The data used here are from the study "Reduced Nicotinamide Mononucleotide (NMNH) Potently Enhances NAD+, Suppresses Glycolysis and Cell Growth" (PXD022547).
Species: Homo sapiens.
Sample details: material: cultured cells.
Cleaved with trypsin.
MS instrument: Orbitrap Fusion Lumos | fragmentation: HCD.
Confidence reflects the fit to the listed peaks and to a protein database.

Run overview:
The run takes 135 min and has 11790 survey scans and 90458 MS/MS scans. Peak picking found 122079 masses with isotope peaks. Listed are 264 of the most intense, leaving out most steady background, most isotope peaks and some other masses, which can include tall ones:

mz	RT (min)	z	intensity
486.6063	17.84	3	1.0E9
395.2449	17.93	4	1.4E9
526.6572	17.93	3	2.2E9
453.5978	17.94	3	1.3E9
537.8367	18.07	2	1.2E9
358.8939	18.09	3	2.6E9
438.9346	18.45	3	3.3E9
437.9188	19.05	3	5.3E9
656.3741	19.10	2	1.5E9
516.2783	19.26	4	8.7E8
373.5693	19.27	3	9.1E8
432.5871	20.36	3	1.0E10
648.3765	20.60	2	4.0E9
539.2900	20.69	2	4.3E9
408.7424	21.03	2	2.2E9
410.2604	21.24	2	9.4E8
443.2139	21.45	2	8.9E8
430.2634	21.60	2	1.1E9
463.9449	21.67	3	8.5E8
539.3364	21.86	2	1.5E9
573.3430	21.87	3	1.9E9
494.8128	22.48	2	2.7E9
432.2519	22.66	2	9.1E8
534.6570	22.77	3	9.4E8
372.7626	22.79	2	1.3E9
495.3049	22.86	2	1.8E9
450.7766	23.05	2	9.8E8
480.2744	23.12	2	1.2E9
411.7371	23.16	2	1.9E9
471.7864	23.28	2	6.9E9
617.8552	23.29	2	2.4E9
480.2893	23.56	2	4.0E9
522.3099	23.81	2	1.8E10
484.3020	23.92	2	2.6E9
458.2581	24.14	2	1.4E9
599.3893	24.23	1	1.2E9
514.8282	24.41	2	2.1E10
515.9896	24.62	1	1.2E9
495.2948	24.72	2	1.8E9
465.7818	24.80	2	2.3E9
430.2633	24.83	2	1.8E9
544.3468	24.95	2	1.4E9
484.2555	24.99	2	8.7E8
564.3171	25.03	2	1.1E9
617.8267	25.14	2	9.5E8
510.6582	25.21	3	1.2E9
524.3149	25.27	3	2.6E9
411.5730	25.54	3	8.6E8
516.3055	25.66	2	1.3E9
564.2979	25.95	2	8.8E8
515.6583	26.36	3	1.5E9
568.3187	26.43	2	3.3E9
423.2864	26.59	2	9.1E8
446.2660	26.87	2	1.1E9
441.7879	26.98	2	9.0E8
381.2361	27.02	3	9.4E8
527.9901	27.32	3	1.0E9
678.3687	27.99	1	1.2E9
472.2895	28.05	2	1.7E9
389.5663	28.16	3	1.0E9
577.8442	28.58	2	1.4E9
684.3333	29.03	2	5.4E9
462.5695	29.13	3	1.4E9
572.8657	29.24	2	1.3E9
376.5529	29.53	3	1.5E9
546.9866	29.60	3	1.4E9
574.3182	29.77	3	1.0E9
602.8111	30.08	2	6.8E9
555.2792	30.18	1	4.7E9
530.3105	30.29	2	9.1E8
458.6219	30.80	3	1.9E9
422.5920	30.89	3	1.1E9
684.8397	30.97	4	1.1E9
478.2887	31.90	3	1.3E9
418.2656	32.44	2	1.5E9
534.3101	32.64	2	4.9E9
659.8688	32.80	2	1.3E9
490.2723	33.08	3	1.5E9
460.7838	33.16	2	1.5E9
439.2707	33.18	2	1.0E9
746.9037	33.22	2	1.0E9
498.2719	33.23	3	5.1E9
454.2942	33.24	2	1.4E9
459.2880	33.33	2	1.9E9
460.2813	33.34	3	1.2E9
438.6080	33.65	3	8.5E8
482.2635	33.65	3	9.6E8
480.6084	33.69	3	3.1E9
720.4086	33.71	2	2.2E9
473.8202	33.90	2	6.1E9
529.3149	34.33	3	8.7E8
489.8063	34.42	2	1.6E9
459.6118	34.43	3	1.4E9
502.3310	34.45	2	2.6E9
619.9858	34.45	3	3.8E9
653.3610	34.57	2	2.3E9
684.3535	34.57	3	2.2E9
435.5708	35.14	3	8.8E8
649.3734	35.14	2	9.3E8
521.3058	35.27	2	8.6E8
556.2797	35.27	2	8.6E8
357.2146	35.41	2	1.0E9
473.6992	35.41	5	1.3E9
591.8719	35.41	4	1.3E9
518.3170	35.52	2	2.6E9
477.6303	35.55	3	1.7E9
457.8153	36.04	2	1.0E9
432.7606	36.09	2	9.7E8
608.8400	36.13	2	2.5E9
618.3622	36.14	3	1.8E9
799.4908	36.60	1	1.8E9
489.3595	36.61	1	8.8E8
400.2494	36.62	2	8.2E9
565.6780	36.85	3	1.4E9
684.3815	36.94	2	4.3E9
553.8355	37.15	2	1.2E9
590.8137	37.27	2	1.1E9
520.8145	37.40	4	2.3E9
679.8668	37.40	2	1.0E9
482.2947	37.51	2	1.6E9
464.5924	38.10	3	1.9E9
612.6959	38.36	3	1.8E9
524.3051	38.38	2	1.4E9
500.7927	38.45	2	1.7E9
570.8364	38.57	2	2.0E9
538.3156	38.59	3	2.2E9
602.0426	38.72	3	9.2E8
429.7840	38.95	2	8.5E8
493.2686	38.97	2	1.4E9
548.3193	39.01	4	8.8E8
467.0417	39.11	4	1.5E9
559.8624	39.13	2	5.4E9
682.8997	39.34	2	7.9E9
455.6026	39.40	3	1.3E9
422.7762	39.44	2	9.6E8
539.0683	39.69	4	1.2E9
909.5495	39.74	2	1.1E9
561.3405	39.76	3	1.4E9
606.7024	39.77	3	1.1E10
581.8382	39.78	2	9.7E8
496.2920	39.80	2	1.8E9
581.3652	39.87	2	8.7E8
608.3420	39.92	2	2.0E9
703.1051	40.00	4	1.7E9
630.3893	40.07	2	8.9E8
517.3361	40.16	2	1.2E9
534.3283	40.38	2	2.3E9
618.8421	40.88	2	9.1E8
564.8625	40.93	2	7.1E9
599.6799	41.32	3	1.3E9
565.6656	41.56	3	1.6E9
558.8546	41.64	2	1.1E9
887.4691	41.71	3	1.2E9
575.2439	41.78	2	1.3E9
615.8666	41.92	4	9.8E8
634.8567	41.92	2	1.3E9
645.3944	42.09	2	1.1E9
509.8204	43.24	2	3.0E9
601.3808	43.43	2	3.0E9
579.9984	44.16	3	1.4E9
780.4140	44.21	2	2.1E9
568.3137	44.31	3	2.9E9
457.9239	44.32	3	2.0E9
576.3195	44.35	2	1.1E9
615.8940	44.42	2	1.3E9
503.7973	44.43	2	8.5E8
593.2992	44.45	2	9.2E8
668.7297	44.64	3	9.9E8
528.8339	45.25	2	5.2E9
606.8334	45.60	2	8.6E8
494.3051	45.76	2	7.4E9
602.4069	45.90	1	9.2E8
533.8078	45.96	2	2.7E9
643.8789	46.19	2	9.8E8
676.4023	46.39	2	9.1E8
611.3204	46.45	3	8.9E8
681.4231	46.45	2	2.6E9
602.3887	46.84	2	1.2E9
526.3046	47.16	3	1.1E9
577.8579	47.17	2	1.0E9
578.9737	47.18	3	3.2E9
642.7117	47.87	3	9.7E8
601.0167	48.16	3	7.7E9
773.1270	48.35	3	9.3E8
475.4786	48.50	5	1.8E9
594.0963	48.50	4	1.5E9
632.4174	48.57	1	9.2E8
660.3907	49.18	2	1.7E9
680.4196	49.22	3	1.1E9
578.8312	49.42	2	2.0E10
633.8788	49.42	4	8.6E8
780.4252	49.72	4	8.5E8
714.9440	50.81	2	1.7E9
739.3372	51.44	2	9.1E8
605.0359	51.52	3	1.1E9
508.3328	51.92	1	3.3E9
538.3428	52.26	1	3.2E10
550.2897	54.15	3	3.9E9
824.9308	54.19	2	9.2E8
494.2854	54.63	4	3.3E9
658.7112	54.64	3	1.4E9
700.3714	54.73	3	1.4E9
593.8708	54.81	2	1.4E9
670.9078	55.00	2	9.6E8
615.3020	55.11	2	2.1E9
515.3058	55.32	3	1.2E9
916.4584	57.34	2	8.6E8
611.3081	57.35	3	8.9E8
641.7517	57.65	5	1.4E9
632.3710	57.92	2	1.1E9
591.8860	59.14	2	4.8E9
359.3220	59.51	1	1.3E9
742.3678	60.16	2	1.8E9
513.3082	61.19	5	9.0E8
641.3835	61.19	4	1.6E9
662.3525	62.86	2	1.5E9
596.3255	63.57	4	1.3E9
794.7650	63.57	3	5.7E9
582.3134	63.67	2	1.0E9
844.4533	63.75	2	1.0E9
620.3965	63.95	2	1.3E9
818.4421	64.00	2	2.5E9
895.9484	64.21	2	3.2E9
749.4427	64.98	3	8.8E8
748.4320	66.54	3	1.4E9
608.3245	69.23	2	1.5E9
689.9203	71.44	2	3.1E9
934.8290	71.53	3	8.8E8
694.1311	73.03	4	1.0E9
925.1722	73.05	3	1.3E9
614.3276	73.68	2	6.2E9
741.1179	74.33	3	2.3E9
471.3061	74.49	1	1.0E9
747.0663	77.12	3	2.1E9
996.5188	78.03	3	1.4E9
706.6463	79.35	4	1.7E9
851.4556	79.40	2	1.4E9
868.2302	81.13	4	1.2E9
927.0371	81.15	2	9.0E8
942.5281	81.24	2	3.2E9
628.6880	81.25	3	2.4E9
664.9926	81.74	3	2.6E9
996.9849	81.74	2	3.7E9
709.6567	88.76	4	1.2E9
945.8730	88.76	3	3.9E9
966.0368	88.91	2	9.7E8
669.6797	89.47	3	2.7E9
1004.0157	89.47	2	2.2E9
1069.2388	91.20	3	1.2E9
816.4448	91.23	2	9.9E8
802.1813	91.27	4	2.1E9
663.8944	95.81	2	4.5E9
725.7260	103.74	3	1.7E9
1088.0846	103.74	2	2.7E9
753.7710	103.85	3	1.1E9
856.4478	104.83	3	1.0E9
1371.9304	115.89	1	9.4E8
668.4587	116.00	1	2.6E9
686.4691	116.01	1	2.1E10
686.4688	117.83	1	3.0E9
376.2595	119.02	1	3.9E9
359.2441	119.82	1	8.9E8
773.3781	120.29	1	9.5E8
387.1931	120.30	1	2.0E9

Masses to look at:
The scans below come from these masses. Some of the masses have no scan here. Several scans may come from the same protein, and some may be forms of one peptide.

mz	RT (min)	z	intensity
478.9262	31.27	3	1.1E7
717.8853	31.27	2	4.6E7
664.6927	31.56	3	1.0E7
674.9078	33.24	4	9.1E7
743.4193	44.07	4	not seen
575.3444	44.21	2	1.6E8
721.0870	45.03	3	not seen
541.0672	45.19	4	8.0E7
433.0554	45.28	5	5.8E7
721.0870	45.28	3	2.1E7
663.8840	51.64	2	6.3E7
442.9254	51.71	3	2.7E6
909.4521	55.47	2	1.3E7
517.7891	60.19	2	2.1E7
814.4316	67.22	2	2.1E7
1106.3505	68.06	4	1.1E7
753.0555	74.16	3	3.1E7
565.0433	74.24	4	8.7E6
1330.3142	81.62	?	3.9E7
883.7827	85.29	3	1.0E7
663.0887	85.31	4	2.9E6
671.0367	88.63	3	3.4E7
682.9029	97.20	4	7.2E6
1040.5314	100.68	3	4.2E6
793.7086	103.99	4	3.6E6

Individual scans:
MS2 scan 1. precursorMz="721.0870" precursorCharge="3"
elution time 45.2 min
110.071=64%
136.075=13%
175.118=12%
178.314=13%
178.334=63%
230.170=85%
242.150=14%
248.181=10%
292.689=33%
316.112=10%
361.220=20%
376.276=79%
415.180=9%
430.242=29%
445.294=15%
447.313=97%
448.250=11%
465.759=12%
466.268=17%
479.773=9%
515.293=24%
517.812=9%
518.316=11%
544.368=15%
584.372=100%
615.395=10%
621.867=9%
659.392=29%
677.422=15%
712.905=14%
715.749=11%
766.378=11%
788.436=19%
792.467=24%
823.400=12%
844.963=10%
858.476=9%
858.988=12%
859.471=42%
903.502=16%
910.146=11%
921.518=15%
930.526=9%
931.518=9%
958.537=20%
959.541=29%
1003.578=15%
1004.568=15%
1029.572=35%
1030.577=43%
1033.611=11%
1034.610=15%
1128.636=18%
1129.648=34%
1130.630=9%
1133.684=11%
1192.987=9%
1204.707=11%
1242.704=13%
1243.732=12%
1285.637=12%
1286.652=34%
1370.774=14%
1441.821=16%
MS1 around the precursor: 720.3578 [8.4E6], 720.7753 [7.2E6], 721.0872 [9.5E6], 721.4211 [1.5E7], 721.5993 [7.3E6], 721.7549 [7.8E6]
Ion assignments: y3 (584.37); y2 (447.31); cleaved tag (230.17); y1 (376.28); imm(H) (110.07); b8 M+1 (1030.58); b6 (859.47); b8 (1029.57); y3^2 (292.69); b6^2 (430.24); b4 (659.39); y5 (792.47); b8^2 (515.29); b7 (958.54); y4^2 (361.22); b5 (788.44); b9 (1128.64); y6-17 (903.50); b2 (445.29); b3 (544.37); internal LQ (242.15); y14^2 (858.99); y7 (1033.61); internal DEA (316.11); b7^2 (479.77); internal VDEA (415.18)
Possible peptides:
  SK(+229.16)VDEAVAVLQAHHAK(+229.16) (99%)

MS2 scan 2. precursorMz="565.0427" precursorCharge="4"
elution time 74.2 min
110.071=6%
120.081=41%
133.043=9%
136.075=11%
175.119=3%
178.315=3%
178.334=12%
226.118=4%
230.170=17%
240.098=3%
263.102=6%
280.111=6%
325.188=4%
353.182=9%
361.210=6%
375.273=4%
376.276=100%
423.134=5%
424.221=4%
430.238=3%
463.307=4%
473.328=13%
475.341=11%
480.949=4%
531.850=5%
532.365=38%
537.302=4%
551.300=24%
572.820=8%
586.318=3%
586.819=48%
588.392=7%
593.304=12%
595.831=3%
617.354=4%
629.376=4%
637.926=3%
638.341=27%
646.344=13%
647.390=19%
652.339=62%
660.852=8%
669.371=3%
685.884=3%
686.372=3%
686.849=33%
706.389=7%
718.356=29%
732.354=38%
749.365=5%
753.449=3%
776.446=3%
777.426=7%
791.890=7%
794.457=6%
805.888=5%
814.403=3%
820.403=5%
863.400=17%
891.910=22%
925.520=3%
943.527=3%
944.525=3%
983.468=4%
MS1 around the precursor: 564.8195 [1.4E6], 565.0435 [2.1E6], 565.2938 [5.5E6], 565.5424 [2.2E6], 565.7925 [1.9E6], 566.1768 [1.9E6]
Ion assignments: y1 (376.28); b10^2 (652.34); b9^2 (586.82); imm(F) (120.08); y3 (532.37); b11^2 (732.35); b8^2 (551.30); b14^2 (891.91); y4 (647.39); cleaved tag (230.17); b13^2 (863.40); b4 (646.34); y2 (475.34); imm(C(cam)) (133.04); y5 (794.46); internal FD (263.10); b1 (361.21); b12^2 (805.89); internal C(+57.02)FD (423.13); y4-18 (629.38); y5-18 (776.45); b6^2 (430.24)
Possible peptides:
  (+229.16)-MLGN(+0.98)GRLEAMC(+57.02)FDGVK(+229.16) (98%)

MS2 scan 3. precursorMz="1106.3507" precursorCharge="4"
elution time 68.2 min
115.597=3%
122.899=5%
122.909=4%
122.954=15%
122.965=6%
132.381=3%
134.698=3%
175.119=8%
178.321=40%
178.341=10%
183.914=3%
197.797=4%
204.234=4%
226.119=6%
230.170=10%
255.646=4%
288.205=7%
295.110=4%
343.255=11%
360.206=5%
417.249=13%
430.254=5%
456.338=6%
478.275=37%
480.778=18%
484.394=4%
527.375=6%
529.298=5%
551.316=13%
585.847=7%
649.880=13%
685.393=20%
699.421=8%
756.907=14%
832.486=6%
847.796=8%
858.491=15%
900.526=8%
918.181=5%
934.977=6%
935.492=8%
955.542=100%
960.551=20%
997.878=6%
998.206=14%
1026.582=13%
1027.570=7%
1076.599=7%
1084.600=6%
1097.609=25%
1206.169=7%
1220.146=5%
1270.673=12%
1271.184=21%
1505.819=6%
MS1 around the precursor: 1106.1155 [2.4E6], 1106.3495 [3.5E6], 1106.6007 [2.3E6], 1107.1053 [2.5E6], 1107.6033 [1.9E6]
Ion assignments: y6 (955.54); y6^2 (478.28); y8 (1097.61); b22^2 M+1 (1271.18); b7 (960.55); b11^2 (685.39); b7^2 (480.78); y5 (858.49); y7 (1026.58); b10^2 (649.88); b3 (551.32); b22^2 (1270.67); cleaved tag (230.17); b9^2 (585.85); b21^2 (1206.17); internal QP (226.12); b6 (832.49); b8^2 (529.30); b5^2 (360.21)
Possible peptides:
  (+229.16)-SPHPAIQPLQAPQPAVHVQGQEPLTASMLAAAPPQEQK(+229.16) isolated at M+1 (90%)

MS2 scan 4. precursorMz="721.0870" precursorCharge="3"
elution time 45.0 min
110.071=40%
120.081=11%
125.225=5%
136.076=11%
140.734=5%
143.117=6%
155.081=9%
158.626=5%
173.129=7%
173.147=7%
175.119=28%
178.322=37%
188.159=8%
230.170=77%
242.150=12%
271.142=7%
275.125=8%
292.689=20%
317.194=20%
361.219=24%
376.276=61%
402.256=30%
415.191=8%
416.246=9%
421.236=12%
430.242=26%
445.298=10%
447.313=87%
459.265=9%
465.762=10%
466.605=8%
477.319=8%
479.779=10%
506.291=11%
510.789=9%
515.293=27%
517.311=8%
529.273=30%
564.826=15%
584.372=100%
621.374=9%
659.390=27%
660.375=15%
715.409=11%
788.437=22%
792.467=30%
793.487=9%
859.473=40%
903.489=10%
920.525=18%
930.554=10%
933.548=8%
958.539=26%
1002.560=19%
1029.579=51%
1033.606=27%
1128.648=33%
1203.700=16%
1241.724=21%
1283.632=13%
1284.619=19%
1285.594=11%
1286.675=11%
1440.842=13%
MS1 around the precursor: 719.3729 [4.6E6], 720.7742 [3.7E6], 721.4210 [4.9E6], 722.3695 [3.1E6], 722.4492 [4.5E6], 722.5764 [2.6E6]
The same precursor as scan 1 and at about the same time. Shared peaks include that scan's b9, y1, y2, y3, y3^2, y4^2, y5 and y7.
Ion assignments: y3 (584.37); y2 (447.31); cleaved tag (230.17); y1 (376.28); b8 (1029.58); imm(H) (110.07); b6 (859.47); b9 (1128.65); y5 (792.47); y7 (1033.61); b8^2 (515.29); b4 (659.39); b6^2 (430.24); b7 (958.54); y4^2 (361.22); b5 (788.44); b10 (1241.72); y3^2 (292.69); y6 (920.53); y9 (1203.70); b9^2 (564.83); b12 (1440.84); internal LQ (242.15); b6-18^2 (421.24); prec-17^3 (715.41); b8-18^2 (506.29); b7^2 (479.78); y6-17 (903.49); b2 (445.30); b10^2 (621.37); y7^2 (517.31); internal HH (275.13)
Possible peptides:
  SK(+229.16)VDEAVAVLQAHHAK(+229.16) (98%)

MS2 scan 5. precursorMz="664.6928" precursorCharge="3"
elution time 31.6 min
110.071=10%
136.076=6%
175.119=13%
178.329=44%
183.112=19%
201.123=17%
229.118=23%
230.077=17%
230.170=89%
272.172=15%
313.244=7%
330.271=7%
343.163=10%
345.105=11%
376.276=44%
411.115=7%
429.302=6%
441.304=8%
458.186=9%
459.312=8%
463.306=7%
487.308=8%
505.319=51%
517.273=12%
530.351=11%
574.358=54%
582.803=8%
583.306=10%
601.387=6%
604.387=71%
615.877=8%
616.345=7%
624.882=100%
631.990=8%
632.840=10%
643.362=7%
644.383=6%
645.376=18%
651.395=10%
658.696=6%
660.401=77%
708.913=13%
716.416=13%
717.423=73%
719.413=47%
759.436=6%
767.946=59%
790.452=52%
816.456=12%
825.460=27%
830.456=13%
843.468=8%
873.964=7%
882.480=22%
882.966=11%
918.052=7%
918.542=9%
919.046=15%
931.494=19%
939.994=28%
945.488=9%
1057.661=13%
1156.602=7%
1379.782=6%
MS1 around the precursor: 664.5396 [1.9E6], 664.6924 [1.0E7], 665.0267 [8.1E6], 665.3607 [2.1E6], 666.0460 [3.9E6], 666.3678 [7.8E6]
Ion assignments: y7^2 (624.88); cleaved tag (230.17); y8^2 (660.40); y9^2 (717.42); y3 (604.39); y10^2 (767.95); y6^2 (574.36); y5 (790.45); y2 (505.32); y4 (719.41); y1 (376.28); y13^2 (939.99); y11^2 (825.46); b2 (229.12); y12^2 (882.48); internal TK(+229.16)AD (645.38); a2 (201.12); internal DN (230.08); y9-17^2 (708.91); y11-18^2 (816.46); internal ATK(+229.16) (530.35); internal DND (345.11); y8-18^2 (651.40); b3 (343.16); b4 (458.19); y7-18^2 (615.88); internal TK(+229.16)-18 (441.30); internal TK(+229.16) (459.31); y2-18 (487.31); y12-17^2 (873.96); y10-17^2 (759.44); prec-18^3 (658.70); internal ATK(+229.16)A (601.39); internal K(+229.16)A (429.30)
Possible peptides:
  LDNDTNATK(+229.16)ADVEK(+229.16) (99%)

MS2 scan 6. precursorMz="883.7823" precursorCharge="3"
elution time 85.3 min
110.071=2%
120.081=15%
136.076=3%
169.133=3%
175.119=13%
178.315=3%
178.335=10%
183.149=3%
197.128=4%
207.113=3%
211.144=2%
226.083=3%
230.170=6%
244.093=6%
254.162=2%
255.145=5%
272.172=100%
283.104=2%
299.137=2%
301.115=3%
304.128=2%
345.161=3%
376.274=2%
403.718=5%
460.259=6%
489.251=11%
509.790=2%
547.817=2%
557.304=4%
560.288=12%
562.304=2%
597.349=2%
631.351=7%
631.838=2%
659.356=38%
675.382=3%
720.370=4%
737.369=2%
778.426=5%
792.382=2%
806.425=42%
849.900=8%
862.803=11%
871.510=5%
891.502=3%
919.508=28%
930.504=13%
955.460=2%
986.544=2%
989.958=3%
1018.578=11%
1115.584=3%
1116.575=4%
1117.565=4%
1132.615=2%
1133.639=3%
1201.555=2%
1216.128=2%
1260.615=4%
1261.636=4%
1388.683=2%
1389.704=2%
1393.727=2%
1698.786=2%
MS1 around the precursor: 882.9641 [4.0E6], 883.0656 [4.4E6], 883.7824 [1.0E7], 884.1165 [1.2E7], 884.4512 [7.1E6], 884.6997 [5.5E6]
Ion assignments: y2 (272.17); b6 (806.43); b5 (659.36); b7 (919.51); imm(F) (120.08); y8 (930.50); y1 (175.12); b4 (560.29); b8 (1018.58); b3 (489.25); cleaved tag (230.17); internal NE (244.09); a6 (778.43); y2-17 (255.15); y6 (720.37); y10 (1116.58); y5 (557.30); y12 (1260.62); internal PL-28 (183.15); internal NEG (301.12); imm(Y) (136.08); internal NE-18 (226.08); b9-17 (1115.58); y14 (1388.68); internal NEG-18 (283.10); y2-18 (254.16); b9 (1132.62); internal PL (211.14)
Possible peptides:
  (+229.16)-SGDAVFLVNEGAGSGEPLYGLDPR (99%)

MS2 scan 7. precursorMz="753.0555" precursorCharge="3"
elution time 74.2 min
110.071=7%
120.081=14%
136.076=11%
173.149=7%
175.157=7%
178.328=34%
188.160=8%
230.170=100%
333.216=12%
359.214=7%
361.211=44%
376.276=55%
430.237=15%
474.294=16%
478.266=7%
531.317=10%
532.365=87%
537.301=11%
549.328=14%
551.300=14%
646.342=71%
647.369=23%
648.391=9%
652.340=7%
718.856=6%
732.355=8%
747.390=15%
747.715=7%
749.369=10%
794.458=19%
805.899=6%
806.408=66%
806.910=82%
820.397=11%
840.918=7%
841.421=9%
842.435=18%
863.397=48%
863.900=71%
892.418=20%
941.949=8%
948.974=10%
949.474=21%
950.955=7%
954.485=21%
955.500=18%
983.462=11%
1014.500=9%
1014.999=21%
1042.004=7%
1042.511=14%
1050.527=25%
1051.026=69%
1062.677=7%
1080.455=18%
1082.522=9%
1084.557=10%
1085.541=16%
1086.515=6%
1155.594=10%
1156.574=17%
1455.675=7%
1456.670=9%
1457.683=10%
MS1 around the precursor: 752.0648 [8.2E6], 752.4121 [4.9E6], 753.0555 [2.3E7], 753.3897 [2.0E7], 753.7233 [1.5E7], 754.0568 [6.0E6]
Same neutral mass as scan 2, at another charge and at about the same time. Shared peaks include scan 2's b8^2, b10^2, b11^2, b12^2, b13^2, y1, y3 and y5.
Ion assignments: cleaved tag (230.17); y3 (532.37); y12^2 M+1 (806.91); b13^2 M+1 (863.90); b4 (646.34); y12^2 (806.41); y1 (376.28); b13^2 (863.40); b1 (361.21); y15^2 M+1 (949.47); y6 (954.49); y5 (794.46); b6-17 (842.44); y8 (1156.57); b2 (474.29); y7 (1085.54); b6^2 (430.24); prec-17^3 (747.39); imm(F) (120.08); b8^2 (551.30); a1 (333.22); y15^2 (948.97); b8-17 (1084.56); b3 (531.32); b9-17 (1155.59); b11^2 (732.36); b10^2 (652.34); b7-17^2 (478.27); b12^2 (805.90)
Possible peptides:
  (+229.16)-MLGN(+0.98)GRLEAMC(+57.02)FDGVK(+229.16) (90%)

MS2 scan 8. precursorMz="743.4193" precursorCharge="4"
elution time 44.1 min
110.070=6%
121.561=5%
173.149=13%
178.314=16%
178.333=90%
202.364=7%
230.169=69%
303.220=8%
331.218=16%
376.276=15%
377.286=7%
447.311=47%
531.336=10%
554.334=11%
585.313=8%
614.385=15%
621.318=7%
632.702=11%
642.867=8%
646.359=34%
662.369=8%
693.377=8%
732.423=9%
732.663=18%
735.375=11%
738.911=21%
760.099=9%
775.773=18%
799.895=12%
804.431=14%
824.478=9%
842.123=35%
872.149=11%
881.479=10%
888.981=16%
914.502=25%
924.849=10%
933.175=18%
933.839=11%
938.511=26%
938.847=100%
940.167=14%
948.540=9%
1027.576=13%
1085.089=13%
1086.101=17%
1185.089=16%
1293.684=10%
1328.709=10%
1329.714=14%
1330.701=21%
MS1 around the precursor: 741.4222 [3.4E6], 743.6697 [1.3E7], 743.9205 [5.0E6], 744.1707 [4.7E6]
Ion assignments: cleaved tag (230.17); y2 (447.31); b18^3 (842.12); b4 (646.36); prec-18^4 (738.91); y16^3 (775.77); b1 (331.22); b13^2 (888.98); y1 (376.28); b6 (804.43); y13^2 (1027.58); y6^2 (554.33); y11^3 (632.70); b3 (531.34); y11^2 (948.54); b16^3 (760.10); b12^2 (824.48); y8^2 (662.37); y4 (693.38); a1 (303.22)
Possible peptides:
  (+229.16)-TISDGTISASK(+229.16)QESGK(+229.16)MDAK(+229.16) (99%)

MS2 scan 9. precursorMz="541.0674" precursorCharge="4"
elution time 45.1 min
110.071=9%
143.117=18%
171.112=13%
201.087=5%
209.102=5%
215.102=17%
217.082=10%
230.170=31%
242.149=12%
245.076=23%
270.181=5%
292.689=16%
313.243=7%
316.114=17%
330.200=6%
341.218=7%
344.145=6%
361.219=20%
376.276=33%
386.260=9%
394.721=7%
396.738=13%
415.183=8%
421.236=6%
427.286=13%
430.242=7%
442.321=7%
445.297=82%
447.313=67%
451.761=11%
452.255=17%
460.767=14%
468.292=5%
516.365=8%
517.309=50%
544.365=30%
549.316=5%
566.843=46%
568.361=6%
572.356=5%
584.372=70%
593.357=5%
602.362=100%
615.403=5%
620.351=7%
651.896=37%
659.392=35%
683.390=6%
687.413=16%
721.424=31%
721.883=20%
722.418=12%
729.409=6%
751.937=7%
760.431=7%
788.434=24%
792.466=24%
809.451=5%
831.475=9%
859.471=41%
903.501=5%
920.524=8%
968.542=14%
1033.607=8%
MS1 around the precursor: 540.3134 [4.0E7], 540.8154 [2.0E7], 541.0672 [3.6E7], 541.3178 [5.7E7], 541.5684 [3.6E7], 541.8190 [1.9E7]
Same neutral mass as scan 1, in a different charge state and at about the same time. The peaks in common include that scan's b6^2, y1, y2, y3, y3^2, y4^2, y5 and y7.
Ion assignments: y9^2 (602.36); b2 (445.30); y3 (584.37); y2 (447.31); y7^2 (517.31); y8^2 (566.84); b6 (859.47); y10^2 (651.90); b4 (659.39); y1 (376.28); y4 (721.42); cleaved tag (230.17); b3 (544.37); y5 (792.47); b5 (788.43); internal DE (245.08); y4^2 (361.22); internal AV-28 (143.12); internal DEA (316.11); internal VD (215.10); y6-17^2 (452.26); y11^2 (687.41); y3^2 (292.69); y6^2 (460.77); internal AV (171.11); b2-18 (427.29); y5^2 (396.74); internal LQ (242.15); internal DE-28 (217.08); a6 (831.48); imm(H) (110.07); y6 (920.52); internal VDEA (415.18); y7 (1033.61); b6^2 (430.24); y12^2 (751.94); b5^2 (394.72); internal VLQ (341.22); b4^2 (330.20); internal VDE (344.15); b6-18^2 (421.24); internal AH (209.10); y6-17 (903.50); internal K(+229.16)VD (572.36); internal EA (201.09); y13^2 (809.45); internal VAV (270.18)
Possible peptides:
  SK(+229.16)VDEAVAVLQAHHAK(+229.16) (99%)

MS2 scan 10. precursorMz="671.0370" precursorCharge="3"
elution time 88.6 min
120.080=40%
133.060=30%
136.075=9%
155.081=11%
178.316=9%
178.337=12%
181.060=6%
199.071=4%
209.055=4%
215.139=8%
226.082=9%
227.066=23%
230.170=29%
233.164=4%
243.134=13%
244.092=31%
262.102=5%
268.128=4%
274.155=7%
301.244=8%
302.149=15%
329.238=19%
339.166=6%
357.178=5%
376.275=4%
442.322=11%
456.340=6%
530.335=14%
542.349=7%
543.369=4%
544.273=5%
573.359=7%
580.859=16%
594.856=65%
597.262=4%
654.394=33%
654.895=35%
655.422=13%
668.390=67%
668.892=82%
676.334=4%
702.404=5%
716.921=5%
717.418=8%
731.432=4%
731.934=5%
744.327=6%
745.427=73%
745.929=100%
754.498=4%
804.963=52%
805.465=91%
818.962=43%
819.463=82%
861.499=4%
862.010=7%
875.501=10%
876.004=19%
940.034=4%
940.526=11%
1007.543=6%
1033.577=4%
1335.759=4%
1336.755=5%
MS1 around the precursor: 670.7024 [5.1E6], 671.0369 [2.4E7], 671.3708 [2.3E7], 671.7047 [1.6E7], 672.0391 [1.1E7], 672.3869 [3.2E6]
Ion assignments: no assignments
Possible peptides: unknown

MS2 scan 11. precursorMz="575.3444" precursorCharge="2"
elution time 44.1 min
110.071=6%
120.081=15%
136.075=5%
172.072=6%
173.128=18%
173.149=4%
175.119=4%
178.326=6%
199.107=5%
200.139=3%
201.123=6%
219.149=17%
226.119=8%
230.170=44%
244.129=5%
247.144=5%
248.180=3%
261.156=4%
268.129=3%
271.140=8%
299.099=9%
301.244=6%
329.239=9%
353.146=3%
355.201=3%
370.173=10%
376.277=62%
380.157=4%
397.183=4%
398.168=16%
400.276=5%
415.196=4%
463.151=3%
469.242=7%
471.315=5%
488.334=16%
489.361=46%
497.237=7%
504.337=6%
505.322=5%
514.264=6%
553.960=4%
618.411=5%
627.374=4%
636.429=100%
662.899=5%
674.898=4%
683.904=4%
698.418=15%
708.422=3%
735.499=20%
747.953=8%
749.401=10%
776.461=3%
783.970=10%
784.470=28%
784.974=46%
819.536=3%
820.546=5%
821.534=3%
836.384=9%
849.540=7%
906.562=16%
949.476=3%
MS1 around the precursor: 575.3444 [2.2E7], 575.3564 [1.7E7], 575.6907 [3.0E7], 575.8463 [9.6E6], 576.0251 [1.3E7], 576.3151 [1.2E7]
Ion assignments: y3 (636.43); y1 (376.28); y2 (489.36); cleaved tag (230.17); y4 (735.50); internal VF-28 (219.15); b5-17 (398.17); y6 (906.56); imm(F) (120.08); b3-18 (226.12); internal VGN (271.14); b6-17 (497.24); y5 (849.54); internal GN (172.07); b6 (514.26); b3 (244.13); internal VF (247.14); b5-18 (397.18); b5 (415.20)
Possible peptides:
  SGVGNVFIK(+229.16) (99%)

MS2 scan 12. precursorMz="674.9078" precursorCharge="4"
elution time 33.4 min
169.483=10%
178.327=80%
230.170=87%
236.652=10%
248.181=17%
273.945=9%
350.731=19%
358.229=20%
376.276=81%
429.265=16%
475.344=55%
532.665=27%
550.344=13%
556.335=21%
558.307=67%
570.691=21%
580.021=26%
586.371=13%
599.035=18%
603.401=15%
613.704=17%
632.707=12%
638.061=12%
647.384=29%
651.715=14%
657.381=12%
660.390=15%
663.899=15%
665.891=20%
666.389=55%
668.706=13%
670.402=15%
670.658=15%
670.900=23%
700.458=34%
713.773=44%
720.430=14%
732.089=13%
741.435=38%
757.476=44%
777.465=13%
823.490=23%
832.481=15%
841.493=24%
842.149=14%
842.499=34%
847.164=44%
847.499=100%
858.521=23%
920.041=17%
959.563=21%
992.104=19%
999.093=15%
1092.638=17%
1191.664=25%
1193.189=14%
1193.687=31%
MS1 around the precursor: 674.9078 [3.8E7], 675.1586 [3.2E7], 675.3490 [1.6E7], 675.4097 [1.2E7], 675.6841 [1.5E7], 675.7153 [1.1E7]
Ion assignments: cleaved tag (230.17); y1 (376.28); b3 (558.31); y2 (475.34); b13^3 (666.39); y14^3 (713.77); y5 (757.48); b15^3 (741.44); y4 (700.46); b12^3 (647.38); b8^3 (532.67); b10^3 (580.02); y6-17 (841.49); y6 (858.52); b9^3 (556.34); y7 (959.56); b1 (358.23); y4^2 (350.73); b11^2 (920.04); b11^3 (613.70); b6-17 (1092.64); b2 (429.27); y3 (603.40); b13^2 (999.09); prec-17^4 (670.66); prec-18^4 (670.40); y3-17 (586.37)
Possible peptides:
  (+229.16)-QAEPPK(+229.16)K(+229.16)EAATTGPQVK(+229.16) (99%)

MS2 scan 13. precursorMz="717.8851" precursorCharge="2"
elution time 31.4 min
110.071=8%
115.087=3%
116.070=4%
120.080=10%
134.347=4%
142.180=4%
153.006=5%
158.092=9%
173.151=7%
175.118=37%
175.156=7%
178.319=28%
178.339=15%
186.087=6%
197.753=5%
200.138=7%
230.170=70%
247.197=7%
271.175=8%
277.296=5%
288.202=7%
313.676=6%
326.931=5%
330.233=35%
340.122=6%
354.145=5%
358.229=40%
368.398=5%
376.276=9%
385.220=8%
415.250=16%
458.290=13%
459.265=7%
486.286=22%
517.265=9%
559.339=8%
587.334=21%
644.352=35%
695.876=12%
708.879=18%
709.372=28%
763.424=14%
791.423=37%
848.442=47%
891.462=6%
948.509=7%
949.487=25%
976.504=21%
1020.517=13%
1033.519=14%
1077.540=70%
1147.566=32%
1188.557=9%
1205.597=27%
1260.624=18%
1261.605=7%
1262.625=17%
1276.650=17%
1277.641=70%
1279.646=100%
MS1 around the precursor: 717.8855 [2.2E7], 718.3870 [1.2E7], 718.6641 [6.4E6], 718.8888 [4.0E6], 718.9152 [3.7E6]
Ion assignments: cleaved tag (230.17); y11 (1077.54); b7 (848.44); b1 (358.23); b6 (791.42); y1 (175.12); a1 (330.23); b5 (644.35); b10 (1147.57); prec-17^2 (709.37); y9 (949.49); b3 (486.29); b4 (587.33); b8 (976.50); prec-18^2 (708.88); b2 (415.25); a6 (763.42); b9 (1033.52); y10 (1020.52); a3 (458.29); imm(F) (120.08); y1-17 (158.09); y2-17 (271.18); y3-17 (385.22); a4 (559.34); y4 (459.27); a8 (948.51); y2 (288.20); internal GQ (186.09)
Possible peptides:
  (+229.16)-QGATGFGQGNIR (99%)

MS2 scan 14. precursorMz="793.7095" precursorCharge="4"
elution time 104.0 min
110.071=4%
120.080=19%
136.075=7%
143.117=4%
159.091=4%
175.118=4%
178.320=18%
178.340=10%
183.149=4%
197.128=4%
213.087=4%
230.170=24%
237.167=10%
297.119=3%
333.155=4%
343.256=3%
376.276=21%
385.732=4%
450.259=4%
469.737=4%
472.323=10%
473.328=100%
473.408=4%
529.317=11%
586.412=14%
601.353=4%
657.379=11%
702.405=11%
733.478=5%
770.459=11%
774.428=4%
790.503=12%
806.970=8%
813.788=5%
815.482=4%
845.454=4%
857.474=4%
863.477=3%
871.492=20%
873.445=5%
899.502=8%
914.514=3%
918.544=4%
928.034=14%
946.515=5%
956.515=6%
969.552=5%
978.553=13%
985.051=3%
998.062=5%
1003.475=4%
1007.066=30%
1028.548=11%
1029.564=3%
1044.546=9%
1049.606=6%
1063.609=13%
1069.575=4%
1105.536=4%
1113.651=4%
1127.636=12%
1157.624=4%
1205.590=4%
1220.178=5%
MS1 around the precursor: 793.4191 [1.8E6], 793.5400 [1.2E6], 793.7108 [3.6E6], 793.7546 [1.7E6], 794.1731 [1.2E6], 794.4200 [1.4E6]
Ion assignments: y2 (473.33); b14^2 (1007.07); cleaved tag (230.17); y1 (376.28); b11^2 (871.49); imm(F) (120.08); y3 (586.41); b12^2 (928.03); b15^2 (1063.61); b13^2 (978.55); y5 (790.50); b16^2 (1127.64); b3 (529.32); b7 (1028.55); b4 (657.38); b5 (770.46); y2^2 (237.17); b6 (899.50); b10^2 (806.97); b13-18^2 (969.55); b18^2 (1220.18); y4 (733.48); b14-18^2 (998.06); internal NK(+229.16)E (601.35); internal QGF (333.16); b1 (343.26)
Possible peptides:
  (+229.16)-IADQLEELNK(+229.16)ELTGIQQGFLPK(+229.16) (99%)

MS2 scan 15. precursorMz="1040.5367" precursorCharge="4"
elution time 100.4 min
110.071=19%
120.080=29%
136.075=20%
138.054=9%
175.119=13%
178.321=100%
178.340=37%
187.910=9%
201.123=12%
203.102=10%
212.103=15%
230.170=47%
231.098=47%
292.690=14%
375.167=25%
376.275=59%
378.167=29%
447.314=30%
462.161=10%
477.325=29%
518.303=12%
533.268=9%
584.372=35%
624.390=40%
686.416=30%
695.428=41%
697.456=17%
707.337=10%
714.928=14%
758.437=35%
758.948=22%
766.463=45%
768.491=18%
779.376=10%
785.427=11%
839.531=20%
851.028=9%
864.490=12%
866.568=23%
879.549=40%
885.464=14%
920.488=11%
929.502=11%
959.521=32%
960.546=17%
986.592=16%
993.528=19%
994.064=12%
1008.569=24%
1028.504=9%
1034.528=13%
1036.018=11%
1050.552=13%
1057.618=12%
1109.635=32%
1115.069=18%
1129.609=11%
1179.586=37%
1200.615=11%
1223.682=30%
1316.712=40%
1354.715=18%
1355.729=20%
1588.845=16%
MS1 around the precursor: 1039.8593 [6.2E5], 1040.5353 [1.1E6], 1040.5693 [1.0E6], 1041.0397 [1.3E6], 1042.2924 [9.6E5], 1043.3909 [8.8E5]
Ion assignments: y1 (376.28); cleaved tag (230.17); b17^2 (1179.59); y3 (584.37); b10^2 (758.44); b8^2 (686.42); y2 (447.31); imm(F) (120.08); y6 (839.53); imm(H) (110.07); b14^2 (993.53); y5 (768.49); b16^2 (1115.07); y4 (697.46); y7 (986.59); b9^2 (714.93); y3^2 (292.69); b15^2 (1050.55); b12^2 (864.49); prec-17^4 (1036.02); b13-17^2 (920.49)
Possible peptides:
  (+229.16)-EVDLQSLK(+229.16)GSPDEENEEIEDLSDAAFAALHAK(+229.16) isolated at M+1 (99%)

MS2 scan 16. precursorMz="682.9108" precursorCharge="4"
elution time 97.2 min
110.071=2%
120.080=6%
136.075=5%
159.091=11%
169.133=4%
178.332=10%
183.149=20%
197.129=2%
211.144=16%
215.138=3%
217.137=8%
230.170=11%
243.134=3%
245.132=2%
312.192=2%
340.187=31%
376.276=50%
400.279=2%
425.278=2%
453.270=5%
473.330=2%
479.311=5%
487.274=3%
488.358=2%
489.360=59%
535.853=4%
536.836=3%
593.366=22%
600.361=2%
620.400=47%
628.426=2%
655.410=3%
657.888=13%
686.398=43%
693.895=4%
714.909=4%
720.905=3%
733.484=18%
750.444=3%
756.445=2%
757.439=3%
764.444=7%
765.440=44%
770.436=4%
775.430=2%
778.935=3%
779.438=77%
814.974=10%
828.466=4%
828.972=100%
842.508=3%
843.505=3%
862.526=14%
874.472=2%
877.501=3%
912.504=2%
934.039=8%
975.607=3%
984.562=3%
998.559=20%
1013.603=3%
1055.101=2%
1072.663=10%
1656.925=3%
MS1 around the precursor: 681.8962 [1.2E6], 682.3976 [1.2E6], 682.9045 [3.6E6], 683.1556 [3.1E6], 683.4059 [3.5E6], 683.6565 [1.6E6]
Ion assignments: no assignments
Possible peptides: unassigned
A peptide near this m/z would explain some peaks: (+229.16)-EQIK(+229.16)LDEGWVPLEIMIK(+229.16), 4+, precursor 682.90. Ions: y1 (376.28); b2 (487.27); y2 (489.36); y3 (620.40); y4 (733.48); y5 (862.53); y6 (975.61); y7 (1072.66)

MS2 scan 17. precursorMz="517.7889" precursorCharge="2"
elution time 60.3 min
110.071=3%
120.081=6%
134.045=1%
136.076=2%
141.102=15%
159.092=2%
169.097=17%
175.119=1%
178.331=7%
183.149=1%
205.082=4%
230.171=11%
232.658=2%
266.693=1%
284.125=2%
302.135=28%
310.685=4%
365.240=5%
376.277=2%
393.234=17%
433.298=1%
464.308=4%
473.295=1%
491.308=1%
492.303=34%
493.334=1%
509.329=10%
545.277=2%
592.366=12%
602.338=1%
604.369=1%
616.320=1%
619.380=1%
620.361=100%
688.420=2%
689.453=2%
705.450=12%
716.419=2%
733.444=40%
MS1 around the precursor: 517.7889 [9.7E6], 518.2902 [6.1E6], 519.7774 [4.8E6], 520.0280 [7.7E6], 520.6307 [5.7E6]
Ion assignments: b4 (620.36); b5 (733.44); y3 (302.14); internal PA (169.10); b1 (393.23); internal PA-28 (141.10); a5 (705.45); a4 (592.37); cleaved tag (230.17); a1 (365.24); y2 (205.08); imm(Y) (136.08); y3-18 (284.13); y1 (134.05)
Possible peptides:
  (+229.16)-YAGVLPAD (99%)

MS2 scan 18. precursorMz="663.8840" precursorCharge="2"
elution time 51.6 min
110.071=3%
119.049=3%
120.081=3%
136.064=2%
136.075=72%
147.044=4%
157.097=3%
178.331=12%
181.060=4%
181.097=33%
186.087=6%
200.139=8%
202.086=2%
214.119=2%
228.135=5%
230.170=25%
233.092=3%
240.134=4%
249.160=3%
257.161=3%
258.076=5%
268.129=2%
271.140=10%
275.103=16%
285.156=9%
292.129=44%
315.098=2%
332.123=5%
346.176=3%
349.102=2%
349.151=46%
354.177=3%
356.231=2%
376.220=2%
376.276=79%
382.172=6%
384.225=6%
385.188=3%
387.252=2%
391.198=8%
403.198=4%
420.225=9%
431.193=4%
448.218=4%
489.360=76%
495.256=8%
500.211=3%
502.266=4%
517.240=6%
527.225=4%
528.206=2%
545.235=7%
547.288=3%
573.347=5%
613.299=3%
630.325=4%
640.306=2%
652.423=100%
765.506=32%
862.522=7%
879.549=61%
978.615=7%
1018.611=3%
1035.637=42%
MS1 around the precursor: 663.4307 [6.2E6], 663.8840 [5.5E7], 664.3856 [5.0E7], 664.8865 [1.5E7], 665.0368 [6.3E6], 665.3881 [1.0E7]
Ion assignments: y3 (652.42); y1 (376.28); y2 (489.36); imm(Y) (136.08); y5 (879.55); b3 (349.15); b2 (292.13); y7 (1035.64); y4 (765.51); cleaved tag (230.17); b2-17 (275.10); internal GVN (271.14); a4 (420.23); internal QGV (285.16); internal NLY (391.20); internal NL-28 (200.14); y5-17 (862.52); y6 (978.62); b5-17 (545.24); internal GVNL (384.23); internal QG (186.09); b3-17 (332.12); internal NL (228.14); b4 (448.22); b4-17 (431.19); internal GV (157.10); y7-17 (1018.61); internal VN (214.12)
Possible peptides:
  YQGVNLYIK(+229.16) (99%)

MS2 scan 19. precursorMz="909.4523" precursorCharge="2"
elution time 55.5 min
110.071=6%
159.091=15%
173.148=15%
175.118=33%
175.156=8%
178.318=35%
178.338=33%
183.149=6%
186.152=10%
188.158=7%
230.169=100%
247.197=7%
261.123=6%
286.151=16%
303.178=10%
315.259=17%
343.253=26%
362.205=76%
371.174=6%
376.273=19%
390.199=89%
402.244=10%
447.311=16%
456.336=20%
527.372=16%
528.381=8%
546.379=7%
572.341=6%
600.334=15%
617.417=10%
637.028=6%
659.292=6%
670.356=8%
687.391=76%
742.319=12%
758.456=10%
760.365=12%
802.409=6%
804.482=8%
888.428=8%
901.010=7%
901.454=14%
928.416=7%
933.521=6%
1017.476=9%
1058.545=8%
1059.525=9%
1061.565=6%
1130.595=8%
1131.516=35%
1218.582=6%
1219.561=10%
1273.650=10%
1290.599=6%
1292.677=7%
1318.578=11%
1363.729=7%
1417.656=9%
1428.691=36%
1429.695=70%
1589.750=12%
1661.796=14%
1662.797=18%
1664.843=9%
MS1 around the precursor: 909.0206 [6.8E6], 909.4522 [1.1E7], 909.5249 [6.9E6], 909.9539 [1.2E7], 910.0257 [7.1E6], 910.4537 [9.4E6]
Ion assignments: cleaved tag (230.17); b1 (390.20); a1 (362.21); y5 (687.39); y11 (1428.69); b7 (1131.52); y1 (175.12); y2-17 (286.15); imm(W) (159.09); b3 (600.33); internal PLC(+57.02)QQD (742.32); b4 (760.37); y2 (303.18); y3 (402.24); y5-17 (670.36); y8 (1058.55); b5 (888.43); internal PLC(+57.02) (371.17); y9 (1218.58); y6 (802.41); a3 (572.34)
Possible peptides:
  (+229.16)-C(+57.02)PLC(+57.02)QQDWVVQR (99%)

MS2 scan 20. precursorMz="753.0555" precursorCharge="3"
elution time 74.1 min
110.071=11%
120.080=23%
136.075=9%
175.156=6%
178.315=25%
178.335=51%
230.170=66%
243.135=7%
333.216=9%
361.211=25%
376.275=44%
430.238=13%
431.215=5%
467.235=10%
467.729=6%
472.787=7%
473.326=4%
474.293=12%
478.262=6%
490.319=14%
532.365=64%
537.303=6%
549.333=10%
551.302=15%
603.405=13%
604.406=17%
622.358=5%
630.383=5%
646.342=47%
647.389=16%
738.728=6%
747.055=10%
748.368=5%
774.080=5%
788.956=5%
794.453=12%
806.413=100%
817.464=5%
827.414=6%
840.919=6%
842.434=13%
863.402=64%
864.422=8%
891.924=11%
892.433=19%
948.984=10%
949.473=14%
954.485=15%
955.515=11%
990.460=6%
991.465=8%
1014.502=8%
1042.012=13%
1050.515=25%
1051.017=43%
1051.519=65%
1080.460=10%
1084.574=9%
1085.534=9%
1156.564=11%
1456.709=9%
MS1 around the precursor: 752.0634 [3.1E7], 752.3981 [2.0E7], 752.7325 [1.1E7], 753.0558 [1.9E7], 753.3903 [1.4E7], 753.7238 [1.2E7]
The same precursor as scan 7 and at about the same time. The peaks in common include scan 7's y1, y3, y5, y6, y7, y8, y12^2 and y15^2.
Ion assignments: y12^2 (806.41); cleaved tag (230.17); b13^2 (863.40); y3 (532.37); b4 (646.34); y1 (376.28); b1 (361.21); imm(F) (120.08); y14^2 (892.43); y4 (647.39); y6 (954.49); b8^2 (551.30); b6-17 (842.43); b6^2 (430.24); b2 (474.29); y5 (794.45); y8 (1156.56); b14^2 (891.92); b7-17 (955.52); y15^2 (948.98); prec-18^3 (747.06); a1 (333.22); b8-17 (1084.57); y7 (1085.53); internal LE (243.14); b7-17^2 (478.26)
Possible peptides:
  (+229.16)-MLGN(+0.98)GRLEAMC(+57.02)FDGVK(+229.16) (99%)

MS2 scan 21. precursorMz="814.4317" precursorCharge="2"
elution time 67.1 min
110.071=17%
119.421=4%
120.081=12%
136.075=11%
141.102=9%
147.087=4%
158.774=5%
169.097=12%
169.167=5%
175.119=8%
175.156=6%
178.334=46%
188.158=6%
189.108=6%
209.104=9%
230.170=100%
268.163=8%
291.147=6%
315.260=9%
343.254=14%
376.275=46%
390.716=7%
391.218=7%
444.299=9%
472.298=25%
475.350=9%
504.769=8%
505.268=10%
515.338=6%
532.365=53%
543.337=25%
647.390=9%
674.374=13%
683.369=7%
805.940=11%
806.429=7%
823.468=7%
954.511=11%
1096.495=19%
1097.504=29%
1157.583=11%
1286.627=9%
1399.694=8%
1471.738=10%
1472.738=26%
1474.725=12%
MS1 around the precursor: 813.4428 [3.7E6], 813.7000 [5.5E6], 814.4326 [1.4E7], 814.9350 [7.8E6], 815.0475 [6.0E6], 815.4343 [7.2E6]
Relative to scan 2, this peptide measures about 629.29 Da lighter. Shared peaks include that scan's y1, y2, y3 and y4.
Ion assignments: cleaved tag (230.17); y3 (532.37); y1 (376.28); b3 (543.34); b2 (472.30); b7 (1096.50); b1 (343.25); b4 (674.37); imm(F) (120.08); a2 (444.30); a1 (315.26); y2 (475.35); y4 (647.39); a3 (515.34)
Possible peptides:
  (+229.16)-LEAMC(+57.02)FDGVK(+229.16) (99%)

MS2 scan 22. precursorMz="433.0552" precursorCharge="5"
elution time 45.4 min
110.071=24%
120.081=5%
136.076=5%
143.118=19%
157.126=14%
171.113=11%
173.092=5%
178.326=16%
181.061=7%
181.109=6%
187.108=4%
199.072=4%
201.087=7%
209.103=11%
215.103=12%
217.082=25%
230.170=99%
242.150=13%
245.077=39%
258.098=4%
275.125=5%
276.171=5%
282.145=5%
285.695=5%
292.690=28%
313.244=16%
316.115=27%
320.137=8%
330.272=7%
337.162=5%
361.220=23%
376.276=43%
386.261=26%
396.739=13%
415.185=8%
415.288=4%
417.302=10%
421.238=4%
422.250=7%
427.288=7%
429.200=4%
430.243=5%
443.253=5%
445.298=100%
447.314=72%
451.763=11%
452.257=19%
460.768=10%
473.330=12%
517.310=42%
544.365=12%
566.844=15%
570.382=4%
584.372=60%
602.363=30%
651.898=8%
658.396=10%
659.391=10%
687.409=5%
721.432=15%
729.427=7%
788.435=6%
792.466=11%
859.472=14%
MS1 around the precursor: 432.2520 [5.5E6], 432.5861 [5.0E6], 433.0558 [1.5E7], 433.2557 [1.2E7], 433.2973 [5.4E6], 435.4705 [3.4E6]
Same neutral mass as scan 1, at another charge and at about the same time. The peaks in common include that scan's b6, b6^2, y1, y2, y3, y3^2, y4^2 and y5.
Ion assignments: b2 (445.30); cleaved tag (230.17); y2 (447.31); y3 (584.37); y1 (376.28); y7^2 (517.31); internal DE (245.08); y9^2 (602.36); y3^2 (292.69); internal DEA (316.12); internal DE-28 (217.08); imm(H) (110.07); y4^2 (361.22); internal AV-28 (143.12); y6-17^2 (452.26); y4 (721.43); y8^2 (566.84); b6 (859.47); y5^2 (396.74); internal LQ (242.15); internal VD (215.10); b3 (544.37); internal AH (209.10); y5 (792.47); internal AV (171.11); y6^2 (460.77); a2 (417.30); b4 (659.39); internal VDEA (415.19); y10^2 (651.90); internal EA (201.09); b2-18 (427.29); b5 (788.44); internal AH-28 (181.11); internal QAH (337.16); internal HH (275.13); b6^2 (430.24); internal EA-28 (173.09); y11^2 (687.41); b6-18^2 (421.24); internal VD-28 (187.11)
Possible peptides:
  SK(+229.16)VDEAVAVLQAHHAK(+229.16) (99%)

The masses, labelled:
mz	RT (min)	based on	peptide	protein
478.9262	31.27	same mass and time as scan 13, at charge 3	(+229.16)-QGATGFGQGNIR	HPDL
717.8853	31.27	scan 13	(+229.16)-QGATGFGQGNIR	HPDL
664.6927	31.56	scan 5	LDNDTNATK(+229.16)ADVEK(+229.16)	FNBP1L
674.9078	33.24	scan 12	(+229.16)-QAEPPK(+229.16)K(+229.16)EAATTGPQVK(+229.16)	ZC3H18
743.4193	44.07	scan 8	(+229.16)-TISDGTISASK(+229.16)QESGK(+229.16)MDAK(+229.16)	FNBP1L
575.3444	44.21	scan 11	SGVGNVFIK(+229.16)	PABPC4 (or a close relative)
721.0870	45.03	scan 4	SK(+229.16)VDEAVAVLQAHHAK(+229.16)	PABPC4
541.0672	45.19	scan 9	SK(+229.16)VDEAVAVLQAHHAK(+229.16)	PABPC4
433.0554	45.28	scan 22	SK(+229.16)VDEAVAVLQAHHAK(+229.16)	PABPC4
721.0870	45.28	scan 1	SK(+229.16)VDEAVAVLQAHHAK(+229.16)	PABPC4
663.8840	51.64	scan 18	YQGVNLYIK(+229.16)	PABPC4
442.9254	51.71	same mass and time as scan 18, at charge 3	YQGVNLYIK(+229.16)	PABPC4
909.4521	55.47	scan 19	(+229.16)-C(+57.02)PLC(+57.02)QQDWVVQR	RNF7
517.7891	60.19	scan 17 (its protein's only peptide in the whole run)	(+229.16)-YAGVLPAD	ADAMTS5 (rests on one peptide)
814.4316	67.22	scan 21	(+229.16)-LEAMC(+57.02)FDGVK(+229.16)	EIF1AX
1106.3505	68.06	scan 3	(+229.16)-SPHPAIQPLQAPQPAVHVQGQEPLTASMLAAAPPQEQK(+229.16) isolated at M+1	PABPC4
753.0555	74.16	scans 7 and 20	(+229.16)-MLGN(+0.98)GRLEAMC(+57.02)FDGVK(+229.16)	EIF1AX
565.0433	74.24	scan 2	(+229.16)-MLGN(+0.98)GRLEAMC(+57.02)FDGVK(+229.16)	EIF1AX
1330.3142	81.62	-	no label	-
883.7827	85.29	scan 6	(+229.16)-SGDAVFLVNEGAGSGEPLYGLDPR	HPDL
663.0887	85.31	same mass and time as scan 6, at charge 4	(+229.16)-SGDAVFLVNEGAGSGEPLYGLDPR	HPDL
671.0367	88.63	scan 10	no label	-
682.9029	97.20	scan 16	no label	-
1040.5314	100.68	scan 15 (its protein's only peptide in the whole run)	(+229.16)-EVDLQSLK(+229.16)GSPDEENEEIEDLSDAAFAALHAK(+229.16) isolated at M+1	KANSL1 (rests on one peptide)
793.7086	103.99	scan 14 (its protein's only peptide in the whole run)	(+229.16)-IADQLEELNK(+229.16)ELTGIQQGFLPK(+229.16)	BAG1 (rests on one peptide)

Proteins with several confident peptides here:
- Scans 1, 3, 4, 9, 11, 18 and 22: 4 peptides of Polyadenylate-binding protein 4 (PABPC4, Q13310). These scans cover residues 96-104, 291-299, 531-568 and 614-629 of its 644 residues. 1 of the peptides could also come from a close relative.
- Scans 2, 7, 20 and 21: 2 peptides of Eukaryotic translation initiation factor 1A, X-chromosomal (EIF1AX, P47813). These scans cover residues 41-56 of its 144 residues.
- Scans 5 and 8: 2 peptides of Formin-binding protein 1-like (FNBP1L, Q5T0N5). These scans cover residues 157-170 and 293-312 of its 605 residues.
- Scans 6 and 13: 2 peptides of 4-hydroxyphenylpyruvate dioxygenase-like protein (HPDL, Q96IR7). These scans cover residues 49-72 and 344-355 of its 371 residues.